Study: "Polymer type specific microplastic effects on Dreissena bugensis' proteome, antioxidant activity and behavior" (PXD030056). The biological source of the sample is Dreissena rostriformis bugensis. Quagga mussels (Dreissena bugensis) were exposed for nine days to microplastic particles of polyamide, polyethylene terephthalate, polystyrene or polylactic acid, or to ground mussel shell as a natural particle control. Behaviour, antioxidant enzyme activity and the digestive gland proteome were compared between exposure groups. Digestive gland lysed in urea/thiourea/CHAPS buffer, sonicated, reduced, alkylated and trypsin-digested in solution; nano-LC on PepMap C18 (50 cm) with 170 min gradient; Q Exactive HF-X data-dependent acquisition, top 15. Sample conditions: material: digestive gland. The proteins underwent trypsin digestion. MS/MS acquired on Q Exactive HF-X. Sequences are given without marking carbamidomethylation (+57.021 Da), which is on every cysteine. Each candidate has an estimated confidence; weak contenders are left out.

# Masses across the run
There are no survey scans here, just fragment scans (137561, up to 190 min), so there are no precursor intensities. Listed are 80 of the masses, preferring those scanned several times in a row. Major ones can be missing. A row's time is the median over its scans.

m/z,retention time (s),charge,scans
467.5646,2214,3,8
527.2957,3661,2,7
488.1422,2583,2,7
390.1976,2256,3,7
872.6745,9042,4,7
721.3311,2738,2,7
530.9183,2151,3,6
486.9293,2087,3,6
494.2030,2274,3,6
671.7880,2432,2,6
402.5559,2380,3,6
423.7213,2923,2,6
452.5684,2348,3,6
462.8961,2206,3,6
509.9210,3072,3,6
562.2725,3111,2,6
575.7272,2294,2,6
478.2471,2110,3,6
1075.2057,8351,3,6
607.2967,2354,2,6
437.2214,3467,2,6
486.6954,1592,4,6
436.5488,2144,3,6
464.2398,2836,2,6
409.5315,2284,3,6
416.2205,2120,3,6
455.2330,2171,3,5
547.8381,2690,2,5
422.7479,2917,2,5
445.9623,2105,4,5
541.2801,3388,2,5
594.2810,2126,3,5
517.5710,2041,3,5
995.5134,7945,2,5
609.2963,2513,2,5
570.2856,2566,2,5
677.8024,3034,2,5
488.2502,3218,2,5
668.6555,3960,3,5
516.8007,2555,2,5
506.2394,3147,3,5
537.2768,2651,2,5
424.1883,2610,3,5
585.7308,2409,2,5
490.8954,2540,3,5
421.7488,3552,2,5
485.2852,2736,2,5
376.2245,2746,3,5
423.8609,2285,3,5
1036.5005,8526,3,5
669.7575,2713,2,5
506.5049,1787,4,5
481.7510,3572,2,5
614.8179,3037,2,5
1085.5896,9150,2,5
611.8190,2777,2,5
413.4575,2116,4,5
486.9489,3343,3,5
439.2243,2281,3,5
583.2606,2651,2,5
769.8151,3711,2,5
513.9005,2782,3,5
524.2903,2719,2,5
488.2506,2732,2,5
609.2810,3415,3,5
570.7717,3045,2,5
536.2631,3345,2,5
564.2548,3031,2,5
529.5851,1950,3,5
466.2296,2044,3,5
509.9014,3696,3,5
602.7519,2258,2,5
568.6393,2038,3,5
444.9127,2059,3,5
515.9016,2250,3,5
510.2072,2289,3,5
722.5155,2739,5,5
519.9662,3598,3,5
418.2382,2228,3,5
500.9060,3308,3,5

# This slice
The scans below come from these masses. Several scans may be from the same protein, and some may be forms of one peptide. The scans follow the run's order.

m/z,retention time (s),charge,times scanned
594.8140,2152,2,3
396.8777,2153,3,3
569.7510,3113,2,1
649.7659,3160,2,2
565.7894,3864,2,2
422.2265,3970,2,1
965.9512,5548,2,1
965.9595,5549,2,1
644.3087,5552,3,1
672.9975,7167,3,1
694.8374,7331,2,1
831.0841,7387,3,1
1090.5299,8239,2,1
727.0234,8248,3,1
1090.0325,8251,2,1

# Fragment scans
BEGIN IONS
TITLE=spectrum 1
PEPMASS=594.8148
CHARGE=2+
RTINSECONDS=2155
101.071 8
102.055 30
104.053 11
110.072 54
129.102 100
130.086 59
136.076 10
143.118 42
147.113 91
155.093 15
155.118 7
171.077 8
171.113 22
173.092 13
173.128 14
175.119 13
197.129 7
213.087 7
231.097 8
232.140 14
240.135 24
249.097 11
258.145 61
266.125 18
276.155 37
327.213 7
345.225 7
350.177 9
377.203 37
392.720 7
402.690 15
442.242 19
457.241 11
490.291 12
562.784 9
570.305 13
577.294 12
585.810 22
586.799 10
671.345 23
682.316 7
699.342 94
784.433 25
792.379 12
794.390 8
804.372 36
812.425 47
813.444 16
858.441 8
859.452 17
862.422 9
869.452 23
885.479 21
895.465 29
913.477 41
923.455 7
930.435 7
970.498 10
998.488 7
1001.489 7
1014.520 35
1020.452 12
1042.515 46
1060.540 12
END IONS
Interpreted peaks:
147.113	y1
276.155	y2
377.203	y3
490.291	y4
862.422	y7
171.113	b2
327.213	b3
442.242	b4
570.305	b5
699.342	b6
350.177	b6^2
812.425	b7
913.477	b8
457.241	b8^2
1042.515	b9
129.102	y1-H2O
130.086	y1-NH3
258.145	y2-H2O
1001.489	y8-NH3
682.316	b6-NH3
895.465	b8-H2O
143.118	a2
671.345	a6
784.433	a7
885.479	a8
1014.520	a9
585.810	precursor-H2O^2
213.087	internal TE-H2O
231.097	internal TE
101.071	immonium Q
102.055	immonium E
Best match: GLRDQELTEK
Confidence: very high
Not ruled out: -
Source protein: MYG1 (DPMN_000785, A0A9D4RSG2, Dreissena polymorpha)

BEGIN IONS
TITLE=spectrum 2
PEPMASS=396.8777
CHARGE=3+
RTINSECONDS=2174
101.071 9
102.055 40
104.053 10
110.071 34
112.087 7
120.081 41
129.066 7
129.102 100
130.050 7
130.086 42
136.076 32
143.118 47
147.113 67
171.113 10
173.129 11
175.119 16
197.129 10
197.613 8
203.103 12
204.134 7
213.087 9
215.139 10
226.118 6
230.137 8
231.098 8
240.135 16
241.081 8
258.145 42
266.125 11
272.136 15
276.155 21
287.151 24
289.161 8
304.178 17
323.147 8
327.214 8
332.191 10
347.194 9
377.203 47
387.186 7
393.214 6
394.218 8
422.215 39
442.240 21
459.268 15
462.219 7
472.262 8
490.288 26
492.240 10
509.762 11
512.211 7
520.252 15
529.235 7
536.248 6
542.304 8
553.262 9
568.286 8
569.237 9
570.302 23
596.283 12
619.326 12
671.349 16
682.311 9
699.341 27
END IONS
The same neutral mass as scan 1, at another charge and at about the same time. The peaks in common include that scan's b3, b4, b5, b6, y1, y2, y3 and y4.
Interpreted peaks:
147.113	y1
276.155	y2
377.203	y3
490.288	y4
619.326	y5
509.762	y8^2
171.113	b2
327.214	b3
442.240	b4
570.302	b5
699.341	b6
129.102	y1-H2O
130.086	y1-NH3
258.145	y2-H2O
682.311	b6-NH3
143.118	a2
542.304	a5
671.349	a6
529.235	internal RDQE
101.071	immonium Q
102.055	immonium E
112.087	immonium R-NH3
Best match: GLRDQELTEK
Confidence: very high
Not ruled out: -
Source protein: MYG1 (DPMN_000785, A0A9D4RSG2, Dreissena polymorpha)

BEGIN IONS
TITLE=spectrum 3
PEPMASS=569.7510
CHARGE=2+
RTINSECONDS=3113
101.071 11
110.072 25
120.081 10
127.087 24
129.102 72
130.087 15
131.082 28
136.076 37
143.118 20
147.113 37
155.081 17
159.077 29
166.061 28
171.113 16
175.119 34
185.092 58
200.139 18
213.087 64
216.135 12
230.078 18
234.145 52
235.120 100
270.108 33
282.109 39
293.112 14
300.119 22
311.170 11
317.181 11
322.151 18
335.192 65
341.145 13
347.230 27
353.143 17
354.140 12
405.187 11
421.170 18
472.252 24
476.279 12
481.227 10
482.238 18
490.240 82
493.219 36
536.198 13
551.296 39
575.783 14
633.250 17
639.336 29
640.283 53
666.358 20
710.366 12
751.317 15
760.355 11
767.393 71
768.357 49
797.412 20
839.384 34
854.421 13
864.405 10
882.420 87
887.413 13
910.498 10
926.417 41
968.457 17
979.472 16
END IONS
Interpreted peaks:
175.119	y1
493.219	y4
640.283	y5
839.384	y7
926.417	y8
213.087	b2
300.119	b3
751.317	y6-NH3
282.109	b3-H2O
353.143	b4-H2O
185.092	a2
101.071	immonium Q
120.081	immonium F
Best match: DPSAQFGTCR
Confidence: very high
Not ruled out: -
Source protein: Uncharacterized protein (DPMN_176533, A0A9D4EAB5, Dreissena polymorpha)

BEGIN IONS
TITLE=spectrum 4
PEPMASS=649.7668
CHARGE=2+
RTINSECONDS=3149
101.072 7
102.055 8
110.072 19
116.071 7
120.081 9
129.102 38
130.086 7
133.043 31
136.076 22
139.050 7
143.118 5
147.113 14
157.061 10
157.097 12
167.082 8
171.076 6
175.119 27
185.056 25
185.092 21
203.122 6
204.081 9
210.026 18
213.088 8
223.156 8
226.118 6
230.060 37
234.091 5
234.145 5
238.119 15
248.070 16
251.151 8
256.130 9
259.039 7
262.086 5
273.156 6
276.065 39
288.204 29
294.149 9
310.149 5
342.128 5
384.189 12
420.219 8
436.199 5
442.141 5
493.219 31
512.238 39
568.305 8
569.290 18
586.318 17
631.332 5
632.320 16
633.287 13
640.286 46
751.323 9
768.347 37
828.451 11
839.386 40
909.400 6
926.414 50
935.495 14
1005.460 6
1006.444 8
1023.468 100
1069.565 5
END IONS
Compared with scan 3, this peptide measures about 160.03 Da heavier. Shared peaks include that scan's y1, y4, y5, y7 and y8.
Interpreted peaks:
175.119	y1
436.199	y3
493.219	y4
640.286	y5
768.347	y6
839.386	y7
926.414	y8
1023.468	y9
512.238	y9^2
276.065	b2
751.323	y6-NH3
1005.460	y9-H2O
1006.444	y9-NH3
442.141	b4-H2O
133.043	a1
248.070	a2
157.097	internal PS-CO
167.082	internal PS-H2O
185.092	internal PS
213.088	internal DP
234.091	internal TC-CO
238.119	internal PSA-H2O
256.130	internal PSA
262.086	internal TC
384.189	internal PSAQ
101.072	immonium Q
120.081	immonium F
Best match: CDPSAQFGTCR
Confidence: very high
Not ruled out: -
Source protein: Uncharacterized protein (DPMN_176533, A0A9D4EAB5, Dreissena polymorpha)

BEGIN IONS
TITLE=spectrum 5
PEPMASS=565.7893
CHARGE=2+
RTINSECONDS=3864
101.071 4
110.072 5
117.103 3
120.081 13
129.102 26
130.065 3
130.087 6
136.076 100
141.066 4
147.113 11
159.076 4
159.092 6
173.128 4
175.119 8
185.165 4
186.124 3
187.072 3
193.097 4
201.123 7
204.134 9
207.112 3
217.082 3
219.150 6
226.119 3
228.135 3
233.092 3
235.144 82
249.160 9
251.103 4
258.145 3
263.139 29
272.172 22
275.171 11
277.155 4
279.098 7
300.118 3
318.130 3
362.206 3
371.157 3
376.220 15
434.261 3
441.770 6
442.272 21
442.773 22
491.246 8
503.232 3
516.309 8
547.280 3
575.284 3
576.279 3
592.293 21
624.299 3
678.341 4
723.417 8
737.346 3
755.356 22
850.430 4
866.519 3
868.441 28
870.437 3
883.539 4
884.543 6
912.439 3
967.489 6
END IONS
Interpreted peaks:
147.113	y1
204.134	y2
275.171	y3
491.246	y5
592.293	y6
868.441	y8
263.139	b2
376.220	b3
755.356	b6
129.102	y1-H2O
130.087	y1-NH3
186.124	y2-H2O
258.145	y3-NH3
850.430	y8-H2O
737.346	b6-H2O
235.144	a2
217.082	internal TD
249.160	internal LY-CO
277.155	internal LY
300.118	internal TDT-H2O
318.130	internal TDT
136.076	immonium Y
Best match: YVLYTDTAGK
Confidence: very high
Not ruled out: -
Source protein: MYG1 (DPMN_000785, A0A9D4RSG2, Dreissena polymorpha)

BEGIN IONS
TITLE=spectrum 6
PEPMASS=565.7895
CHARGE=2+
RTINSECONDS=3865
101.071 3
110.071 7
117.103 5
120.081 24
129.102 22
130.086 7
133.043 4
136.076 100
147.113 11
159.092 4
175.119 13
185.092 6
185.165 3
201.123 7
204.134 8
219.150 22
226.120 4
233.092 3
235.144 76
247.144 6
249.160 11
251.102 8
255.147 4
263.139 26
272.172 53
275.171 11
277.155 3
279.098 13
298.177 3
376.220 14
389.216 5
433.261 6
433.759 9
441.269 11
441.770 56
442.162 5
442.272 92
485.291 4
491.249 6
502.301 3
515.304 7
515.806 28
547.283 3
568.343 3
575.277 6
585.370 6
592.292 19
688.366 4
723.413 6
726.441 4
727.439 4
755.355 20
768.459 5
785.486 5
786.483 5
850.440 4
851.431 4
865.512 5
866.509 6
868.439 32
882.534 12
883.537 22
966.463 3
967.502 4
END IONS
The same precursor as scan 5 and at about the same time. Recurring here: that scan's b3, b6, y1, y2, y3, y5, y6 and y8.
Interpreted peaks:
147.113	y1
204.134	y2
275.171	y3
491.249	y5
592.292	y6
868.439	y8
967.502	y9
263.139	b2
376.220	b3
755.355	b6
129.102	y1-H2O
130.086	y1-NH3
850.440	y8-H2O
966.463	b9-H2O
235.144	a2
136.076	immonium Y
Best match: YVLYTDTAGK
Confidence: very high
Not ruled out: -
Source protein: MYG1 (DPMN_000785, A0A9D4RSG2, Dreissena polymorpha)

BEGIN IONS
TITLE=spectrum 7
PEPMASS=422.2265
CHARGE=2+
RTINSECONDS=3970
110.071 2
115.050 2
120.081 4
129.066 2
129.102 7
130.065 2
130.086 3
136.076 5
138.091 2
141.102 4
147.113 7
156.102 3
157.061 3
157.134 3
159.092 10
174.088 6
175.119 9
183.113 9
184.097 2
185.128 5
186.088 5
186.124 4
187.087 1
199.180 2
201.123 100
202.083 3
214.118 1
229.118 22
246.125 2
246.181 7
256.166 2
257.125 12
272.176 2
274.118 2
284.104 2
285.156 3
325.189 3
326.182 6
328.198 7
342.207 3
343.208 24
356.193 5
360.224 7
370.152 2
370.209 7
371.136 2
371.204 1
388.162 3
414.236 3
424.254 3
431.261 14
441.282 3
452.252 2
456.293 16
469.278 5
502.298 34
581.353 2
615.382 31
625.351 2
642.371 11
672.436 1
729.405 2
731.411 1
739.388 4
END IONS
Interpreted peaks:
175.119	y1
343.208	y3
456.293	y4
642.371	y5
729.405	y6
202.083	b2
388.162	b3
326.182	y3-NH3
625.351	y5-NH3
370.152	b3-H2O
371.136	b3-NH3
174.088	a2
159.092	immonium W
Best match: NSWLPAR
Confidence: very high
Not ruled out: -
Source protein: MYG1 (DPMN_000785, A0A9D4RSG2, Dreissena polymorpha)

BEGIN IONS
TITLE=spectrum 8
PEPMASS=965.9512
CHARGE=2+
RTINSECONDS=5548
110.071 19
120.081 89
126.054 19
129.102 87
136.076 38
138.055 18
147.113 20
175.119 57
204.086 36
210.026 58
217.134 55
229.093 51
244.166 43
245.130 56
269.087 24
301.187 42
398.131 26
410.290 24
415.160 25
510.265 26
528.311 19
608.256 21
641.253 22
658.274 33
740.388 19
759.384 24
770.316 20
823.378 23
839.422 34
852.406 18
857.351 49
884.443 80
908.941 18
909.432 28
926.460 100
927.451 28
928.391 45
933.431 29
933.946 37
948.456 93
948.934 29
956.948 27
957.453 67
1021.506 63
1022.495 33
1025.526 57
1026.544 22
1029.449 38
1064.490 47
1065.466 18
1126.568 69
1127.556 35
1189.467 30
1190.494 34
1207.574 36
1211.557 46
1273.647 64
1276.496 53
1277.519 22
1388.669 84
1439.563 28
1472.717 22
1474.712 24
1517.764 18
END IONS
Interpreted peaks:
175.119	y1
510.265	y4
839.422	y7
926.460	y8
1025.526	y9
1126.568	y10
1273.647	y11
1388.669	y12
908.941	y16^2
229.093	b2
415.160	b4
658.274	b6
909.432	y8-NH3
269.087	b3-NH3
398.131	b4-NH3
641.253	b6-NH3
956.948	precursor-H2O^2
957.453	precursor-NH3^2
120.081	immonium F
Best match: NNGEKDFTVSSLETSFR
Confidence: high
Not ruled out: -
Source protein: Translocon-associated protein subunit alpha (DPMN_173065, A0A9D4IFR1, Dreissena polymorpha)

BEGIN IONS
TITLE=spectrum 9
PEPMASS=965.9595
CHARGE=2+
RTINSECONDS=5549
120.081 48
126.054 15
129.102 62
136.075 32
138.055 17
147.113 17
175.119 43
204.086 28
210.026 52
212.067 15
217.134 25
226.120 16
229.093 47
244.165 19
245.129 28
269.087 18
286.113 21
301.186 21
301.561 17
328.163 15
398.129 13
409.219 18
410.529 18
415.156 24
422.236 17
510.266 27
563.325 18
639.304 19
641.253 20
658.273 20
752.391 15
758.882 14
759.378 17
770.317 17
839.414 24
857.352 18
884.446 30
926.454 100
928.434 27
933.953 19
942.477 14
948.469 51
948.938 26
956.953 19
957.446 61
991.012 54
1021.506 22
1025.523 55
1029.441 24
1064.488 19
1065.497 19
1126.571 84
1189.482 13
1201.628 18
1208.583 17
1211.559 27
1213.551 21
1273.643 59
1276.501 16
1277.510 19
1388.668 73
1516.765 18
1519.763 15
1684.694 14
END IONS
Same precursor as scan 8 and at about the same time. Recurring here: scan 8's y1, y4, y7, y8, y9, y10, y11 and y12.
Interpreted peaks:
175.119	y1
409.219	y3
510.266	y4
639.304	y5
752.391	y6
839.414	y7
926.454	y8
1025.523	y9
1126.571	y10
1273.643	y11
1388.668	y12
1516.765	y13
758.882	y13^2
229.093	b2
286.113	b3
415.156	b4
658.273	b6
212.067	b2-NH3
269.087	b3-NH3
398.129	b4-NH3
641.253	b6-NH3
956.953	precursor-H2O^2
957.446	precursor-NH3^2
120.081	immonium F
759.378	y13^2 13C
Best match: NNGEKDFTVSSLETSFR
Confidence: very high
Not ruled out: -
Source protein: Translocon-associated protein subunit alpha (DPMN_173065, A0A9D4IFR1, Dreissena polymorpha)

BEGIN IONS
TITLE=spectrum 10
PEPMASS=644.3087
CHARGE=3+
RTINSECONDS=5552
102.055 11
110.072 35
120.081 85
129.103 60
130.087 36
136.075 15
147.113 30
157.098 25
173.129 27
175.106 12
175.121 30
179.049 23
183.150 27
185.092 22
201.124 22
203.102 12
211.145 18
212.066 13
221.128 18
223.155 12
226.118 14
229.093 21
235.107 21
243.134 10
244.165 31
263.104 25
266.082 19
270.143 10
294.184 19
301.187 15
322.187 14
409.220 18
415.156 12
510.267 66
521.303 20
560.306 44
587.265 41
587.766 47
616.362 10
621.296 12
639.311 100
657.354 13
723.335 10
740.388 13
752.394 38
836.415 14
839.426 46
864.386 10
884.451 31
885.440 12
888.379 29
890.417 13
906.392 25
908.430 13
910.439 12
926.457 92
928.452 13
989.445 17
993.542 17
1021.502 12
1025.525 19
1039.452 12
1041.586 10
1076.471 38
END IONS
The same neutral mass as scan 9, in a different charge state and at about the same time. The peaks in common include that scan's y1, y3, y4, y5, y6, y7, y8 and y9.
Interpreted peaks:
175.121	y1
322.187	y2
409.220	y3
510.267	y4
639.311	y5
752.394	y6
839.426	y7
926.457	y8
1025.525	y9
229.093	b2
415.156	b4
906.392	b8
621.296	y5-H2O
212.066	b2-NH3
888.379	b8-H2O
102.055	immonium E
120.081	immonium F
Best match: NNGEKDFTVSSLETSFR
Confidence: very high
Not ruled out: -
Source protein: Translocon-associated protein subunit alpha (DPMN_173065, A0A9D4IFR1, Dreissena polymorpha)

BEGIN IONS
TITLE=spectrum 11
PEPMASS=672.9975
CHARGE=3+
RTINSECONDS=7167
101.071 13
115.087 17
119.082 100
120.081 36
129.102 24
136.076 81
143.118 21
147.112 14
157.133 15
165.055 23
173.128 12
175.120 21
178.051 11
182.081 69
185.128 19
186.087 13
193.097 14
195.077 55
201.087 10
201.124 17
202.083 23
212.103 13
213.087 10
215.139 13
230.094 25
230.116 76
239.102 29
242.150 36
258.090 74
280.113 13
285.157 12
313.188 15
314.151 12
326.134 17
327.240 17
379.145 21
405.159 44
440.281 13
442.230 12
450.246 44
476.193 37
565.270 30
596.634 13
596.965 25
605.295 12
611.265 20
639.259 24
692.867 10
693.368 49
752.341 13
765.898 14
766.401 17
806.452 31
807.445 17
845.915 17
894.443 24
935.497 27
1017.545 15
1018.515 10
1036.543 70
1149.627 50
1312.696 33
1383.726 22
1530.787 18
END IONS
Interpreted peaks: no ion series assigned
Best match: no reliable match

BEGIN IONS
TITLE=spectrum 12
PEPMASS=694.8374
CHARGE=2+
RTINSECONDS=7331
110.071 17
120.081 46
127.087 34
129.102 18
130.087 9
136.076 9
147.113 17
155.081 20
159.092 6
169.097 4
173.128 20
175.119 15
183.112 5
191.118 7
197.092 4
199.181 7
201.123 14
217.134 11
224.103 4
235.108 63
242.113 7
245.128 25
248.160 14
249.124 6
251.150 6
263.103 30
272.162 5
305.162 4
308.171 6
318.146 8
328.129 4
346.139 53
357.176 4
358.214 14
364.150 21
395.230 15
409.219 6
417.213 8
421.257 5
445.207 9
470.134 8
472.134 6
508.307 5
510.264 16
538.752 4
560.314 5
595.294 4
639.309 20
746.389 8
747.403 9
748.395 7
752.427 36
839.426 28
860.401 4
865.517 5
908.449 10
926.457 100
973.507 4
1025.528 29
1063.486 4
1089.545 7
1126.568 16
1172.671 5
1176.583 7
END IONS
Compared with scan 8, the neutral mass is about 542.23 Da lighter. Recurring here: scan 8's y1, y4, y7, y8, y9 and y10.
Interpreted peaks:
175.119	y1
409.219	y3
510.264	y4
639.309	y5
839.426	y7
926.457	y8
1025.528	y9
1126.568	y10
263.103	b2
364.150	b3
305.162	y2-NH3
908.449	y8-H2O
346.139	b3-H2O
445.207	b4-H2O
235.108	a2
173.128	internal TV-CO
183.112	internal TV-H2O
201.123	internal TV
249.124	internal FT
120.081	immonium F
Best match: DFTVSSLETSFR
Confidence: very high
Not ruled out: -
Source protein: Translocon-associated protein subunit alpha (DPMN_173065, A0A9D4IFR1, Dreissena polymorpha)

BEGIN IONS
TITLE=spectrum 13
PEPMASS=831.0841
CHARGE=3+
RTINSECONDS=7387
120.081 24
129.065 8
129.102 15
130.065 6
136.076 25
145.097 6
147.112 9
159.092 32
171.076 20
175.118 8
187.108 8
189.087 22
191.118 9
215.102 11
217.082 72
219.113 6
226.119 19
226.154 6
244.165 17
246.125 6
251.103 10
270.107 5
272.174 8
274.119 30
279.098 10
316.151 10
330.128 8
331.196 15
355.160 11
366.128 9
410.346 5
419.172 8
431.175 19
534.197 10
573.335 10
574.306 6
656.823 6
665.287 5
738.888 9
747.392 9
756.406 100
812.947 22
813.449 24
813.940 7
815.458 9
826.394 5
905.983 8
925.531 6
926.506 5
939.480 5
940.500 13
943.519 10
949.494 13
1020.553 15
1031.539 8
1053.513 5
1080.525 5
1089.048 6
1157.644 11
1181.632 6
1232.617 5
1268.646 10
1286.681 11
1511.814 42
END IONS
Interpreted peaks:
147.112	y1
244.165	y2
331.196	y3
573.335	y5
815.458	y7
943.519	y8
1157.644	y10
1286.681	y11
1511.814	y13
756.406	y13^2
812.947	y14^2
905.983	y15^2
949.494	y16^2
217.082	b2
316.151	b3
431.175	b4
129.102	y1-H2O
226.154	y2-H2O
926.506	y8-NH3
747.392	y13-H2O^2
940.500	y16-H2O^2
189.087	a2
187.108	internal DV-CO
215.102	internal DV
226.119	internal PQ
246.125	internal SW-CO
251.103	internal YS
274.119	internal SW
279.098	internal DY
330.128	internal DVD
355.160	internal PQE
366.128	internal DYS
136.076	immonium Y
159.092	immonium W
813.449	y14^2 13C
Best match: TDVDYSWLPQETLQEINKSPK
Confidence: very high
Not ruled out: -
Source protein: Translocon-associated protein subunit alpha (DPMN_173065, A0A9D4IFR1, Dreissena polymorpha)

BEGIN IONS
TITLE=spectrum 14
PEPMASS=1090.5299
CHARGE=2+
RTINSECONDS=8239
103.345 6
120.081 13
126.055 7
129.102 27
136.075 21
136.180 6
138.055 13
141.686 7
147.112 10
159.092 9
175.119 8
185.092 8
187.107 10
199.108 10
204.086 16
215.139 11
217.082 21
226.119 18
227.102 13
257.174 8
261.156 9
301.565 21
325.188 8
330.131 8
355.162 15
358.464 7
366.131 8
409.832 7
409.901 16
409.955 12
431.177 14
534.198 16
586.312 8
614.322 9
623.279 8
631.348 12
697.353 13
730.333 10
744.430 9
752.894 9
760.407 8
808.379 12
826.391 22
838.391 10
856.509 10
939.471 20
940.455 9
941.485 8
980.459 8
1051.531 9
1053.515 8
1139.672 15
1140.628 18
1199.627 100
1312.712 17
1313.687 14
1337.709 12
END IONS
Interpreted peaks:
147.112	y1
261.156	y2
631.348	y5
744.430	y6
1199.627	y10
1312.712	y11
217.082	b2
431.177	b4
129.102	y1-H2O
614.322	y5-NH3
330.131	internal DVD
355.162	internal PQE
366.131	internal DYS
697.353	internal PQETLQ
136.075	immonium Y
159.092	immonium W
Best match: TDVDYSWLPQETLQEINK as its M+1 isotope
Confidence: high
Not ruled out: -
Source protein: Translocon-associated protein subunit alpha (DPMN_173065, A0A9D4IFR1, Dreissena polymorpha)

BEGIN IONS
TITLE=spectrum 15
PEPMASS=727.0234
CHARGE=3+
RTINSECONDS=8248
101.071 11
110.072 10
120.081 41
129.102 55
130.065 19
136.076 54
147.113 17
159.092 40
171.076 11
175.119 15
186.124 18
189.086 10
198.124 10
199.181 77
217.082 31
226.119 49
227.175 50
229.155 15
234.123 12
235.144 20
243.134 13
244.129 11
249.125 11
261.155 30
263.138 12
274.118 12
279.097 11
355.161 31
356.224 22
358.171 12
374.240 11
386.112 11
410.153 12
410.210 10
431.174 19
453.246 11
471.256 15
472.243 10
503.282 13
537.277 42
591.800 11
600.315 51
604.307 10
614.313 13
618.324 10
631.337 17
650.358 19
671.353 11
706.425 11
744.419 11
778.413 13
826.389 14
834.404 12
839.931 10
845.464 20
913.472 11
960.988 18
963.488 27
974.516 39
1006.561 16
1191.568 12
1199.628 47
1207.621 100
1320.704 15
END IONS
Relative to scan 13, the neutral mass is about 312.18 Da lighter. Shared peaks include scan 13's b2, b4 and y1. Moved by the same mass: that scan's y5 to 261.155 (y2 here), y7 to 503.282 (y4 here), y8 to 631.337 (y5 here), y10 to 845.464 (y7 here), y11 to 974.516 (y8 here).
Interpreted peaks:
147.113	y1
261.155	y2
374.240	y3
503.282	y4
631.337	y5
744.419	y6
845.464	y7
974.516	y8
1199.628	y10
600.315	y10^2
217.082	b2
431.174	b4
129.102	y1-H2O
244.129	y2-NH3
614.313	y5-NH3
591.800	y10-NH3^2
189.086	a2
355.161	internal PQE
472.243	internal QETL
101.071	immonium Q
136.076	immonium Y
159.092	immonium W
Best match: TDVDYSWLPQETLQEINK
Confidence: very high
Not ruled out: -
Source protein: Translocon-associated protein subunit alpha (DPMN_173065, A0A9D4IFR1, Dreissena polymorpha)

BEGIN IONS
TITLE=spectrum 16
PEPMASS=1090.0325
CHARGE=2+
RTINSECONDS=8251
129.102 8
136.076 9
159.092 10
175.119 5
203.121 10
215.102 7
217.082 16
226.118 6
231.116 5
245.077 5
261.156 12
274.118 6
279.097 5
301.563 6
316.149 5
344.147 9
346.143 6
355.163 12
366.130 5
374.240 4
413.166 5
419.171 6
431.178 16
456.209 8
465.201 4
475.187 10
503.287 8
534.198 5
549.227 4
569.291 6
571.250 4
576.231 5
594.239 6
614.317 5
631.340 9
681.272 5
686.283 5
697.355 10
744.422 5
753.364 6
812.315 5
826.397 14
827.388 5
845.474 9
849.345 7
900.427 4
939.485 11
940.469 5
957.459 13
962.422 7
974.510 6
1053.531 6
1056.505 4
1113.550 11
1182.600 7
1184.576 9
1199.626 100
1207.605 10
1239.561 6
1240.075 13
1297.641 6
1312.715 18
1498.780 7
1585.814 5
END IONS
Same neutral mass as scan 15, in a different charge state and at about the same time. The peaks in common include scan 15's y2, y3, y4, y5, y6, y7, y8 and y10.
Interpreted peaks:
261.156	y2
374.240	y3
503.287	y4
631.340	y5
744.422	y6
845.474	y7
974.510	y8
1199.626	y10
1312.715	y11
1498.780	y12
1585.814	y13
217.082	b2
316.149	b3
431.178	b4
594.239	b5
681.272	b6
129.102	y1-H2O
614.317	y5-NH3
1182.600	y10-NH3
413.166	b4-H2O
576.231	b5-H2O
849.345	b7-H2O
962.422	b8-H2O
215.102	internal DV
226.118	internal PQ
274.118	internal SW
279.097	internal DY
355.163	internal PQE
366.130	internal DYS
456.209	internal PQET
465.201	internal VDYS
569.291	internal PQETL
697.355	internal PQETLQ
136.076	immonium Y
159.092	immonium W
Best match: TDVDYSWLPQETLQEINK
Confidence: very high
Not ruled out: -
Source protein: Translocon-associated protein subunit alpha (DPMN_173065, A0A9D4IFR1, Dreissena polymorpha)

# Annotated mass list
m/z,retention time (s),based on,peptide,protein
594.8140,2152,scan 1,GLRDQELTEK,MYG1 (A0A9D4RSG2)
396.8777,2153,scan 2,GLRDQELTEK,MYG1 (A0A9D4RSG2)
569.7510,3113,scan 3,DPSAQFGTCR,Uncharacterized protein (A0A9D4EAB5)
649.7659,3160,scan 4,CDPSAQFGTCR,Uncharacterized protein (A0A9D4EAB5)
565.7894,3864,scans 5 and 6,YVLYTDTAGK,MYG1 (A0A9D4RSG2)
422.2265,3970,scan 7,NSWLPAR,MYG1 (A0A9D4RSG2)
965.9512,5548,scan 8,NNGEKDFTVSSLETSFR,Translocon-associated protein subunit alpha (A0A9D4IFR1)
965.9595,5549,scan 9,NNGEKDFTVSSLETSFR,Translocon-associated protein subunit alpha (A0A9D4IFR1)
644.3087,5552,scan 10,NNGEKDFTVSSLETSFR,Translocon-associated protein subunit alpha (A0A9D4IFR1)
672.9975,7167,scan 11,not assigned,-
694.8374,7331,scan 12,DFTVSSLETSFR,Translocon-associated protein subunit alpha (A0A9D4IFR1)
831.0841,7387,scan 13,TDVDYSWLPQETLQEINKSPK,Translocon-associated protein subunit alpha (A0A9D4IFR1)
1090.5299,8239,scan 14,TDVDYSWLPQETLQEINK as its M+1 isotope,Translocon-associated protein subunit alpha (A0A9D4IFR1)
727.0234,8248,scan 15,TDVDYSWLPQETLQEINK,Translocon-associated protein subunit alpha (A0A9D4IFR1)
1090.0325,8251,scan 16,TDVDYSWLPQETLQEINK,Translocon-associated protein subunit alpha (A0A9D4IFR1)

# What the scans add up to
- Scans 1, 2, 5, 6 and 7: 3 peptides of MYG1 (DPMN_000785, A0A9D4RSG2, Dreissena polymorpha). These scans cover residues 17-23, 71-80 and 105-114 of its 154 residues.
- Scans 3 and 4: 2 peptides of Uncharacterized protein (DPMN_176533, A0A9D4EAB5, Dreissena polymorpha). These scans cover residues 27-37 of its 387 residues.
- Scans 8, 9, 10, 12, 13, 14, 15 and 16: 4 peptides of Translocon-associated protein subunit alpha (DPMN_173065, A0A9D4IFR1, Dreissena polymorpha). These scans cover residues 101-117 and 245-265 of its 285 residues.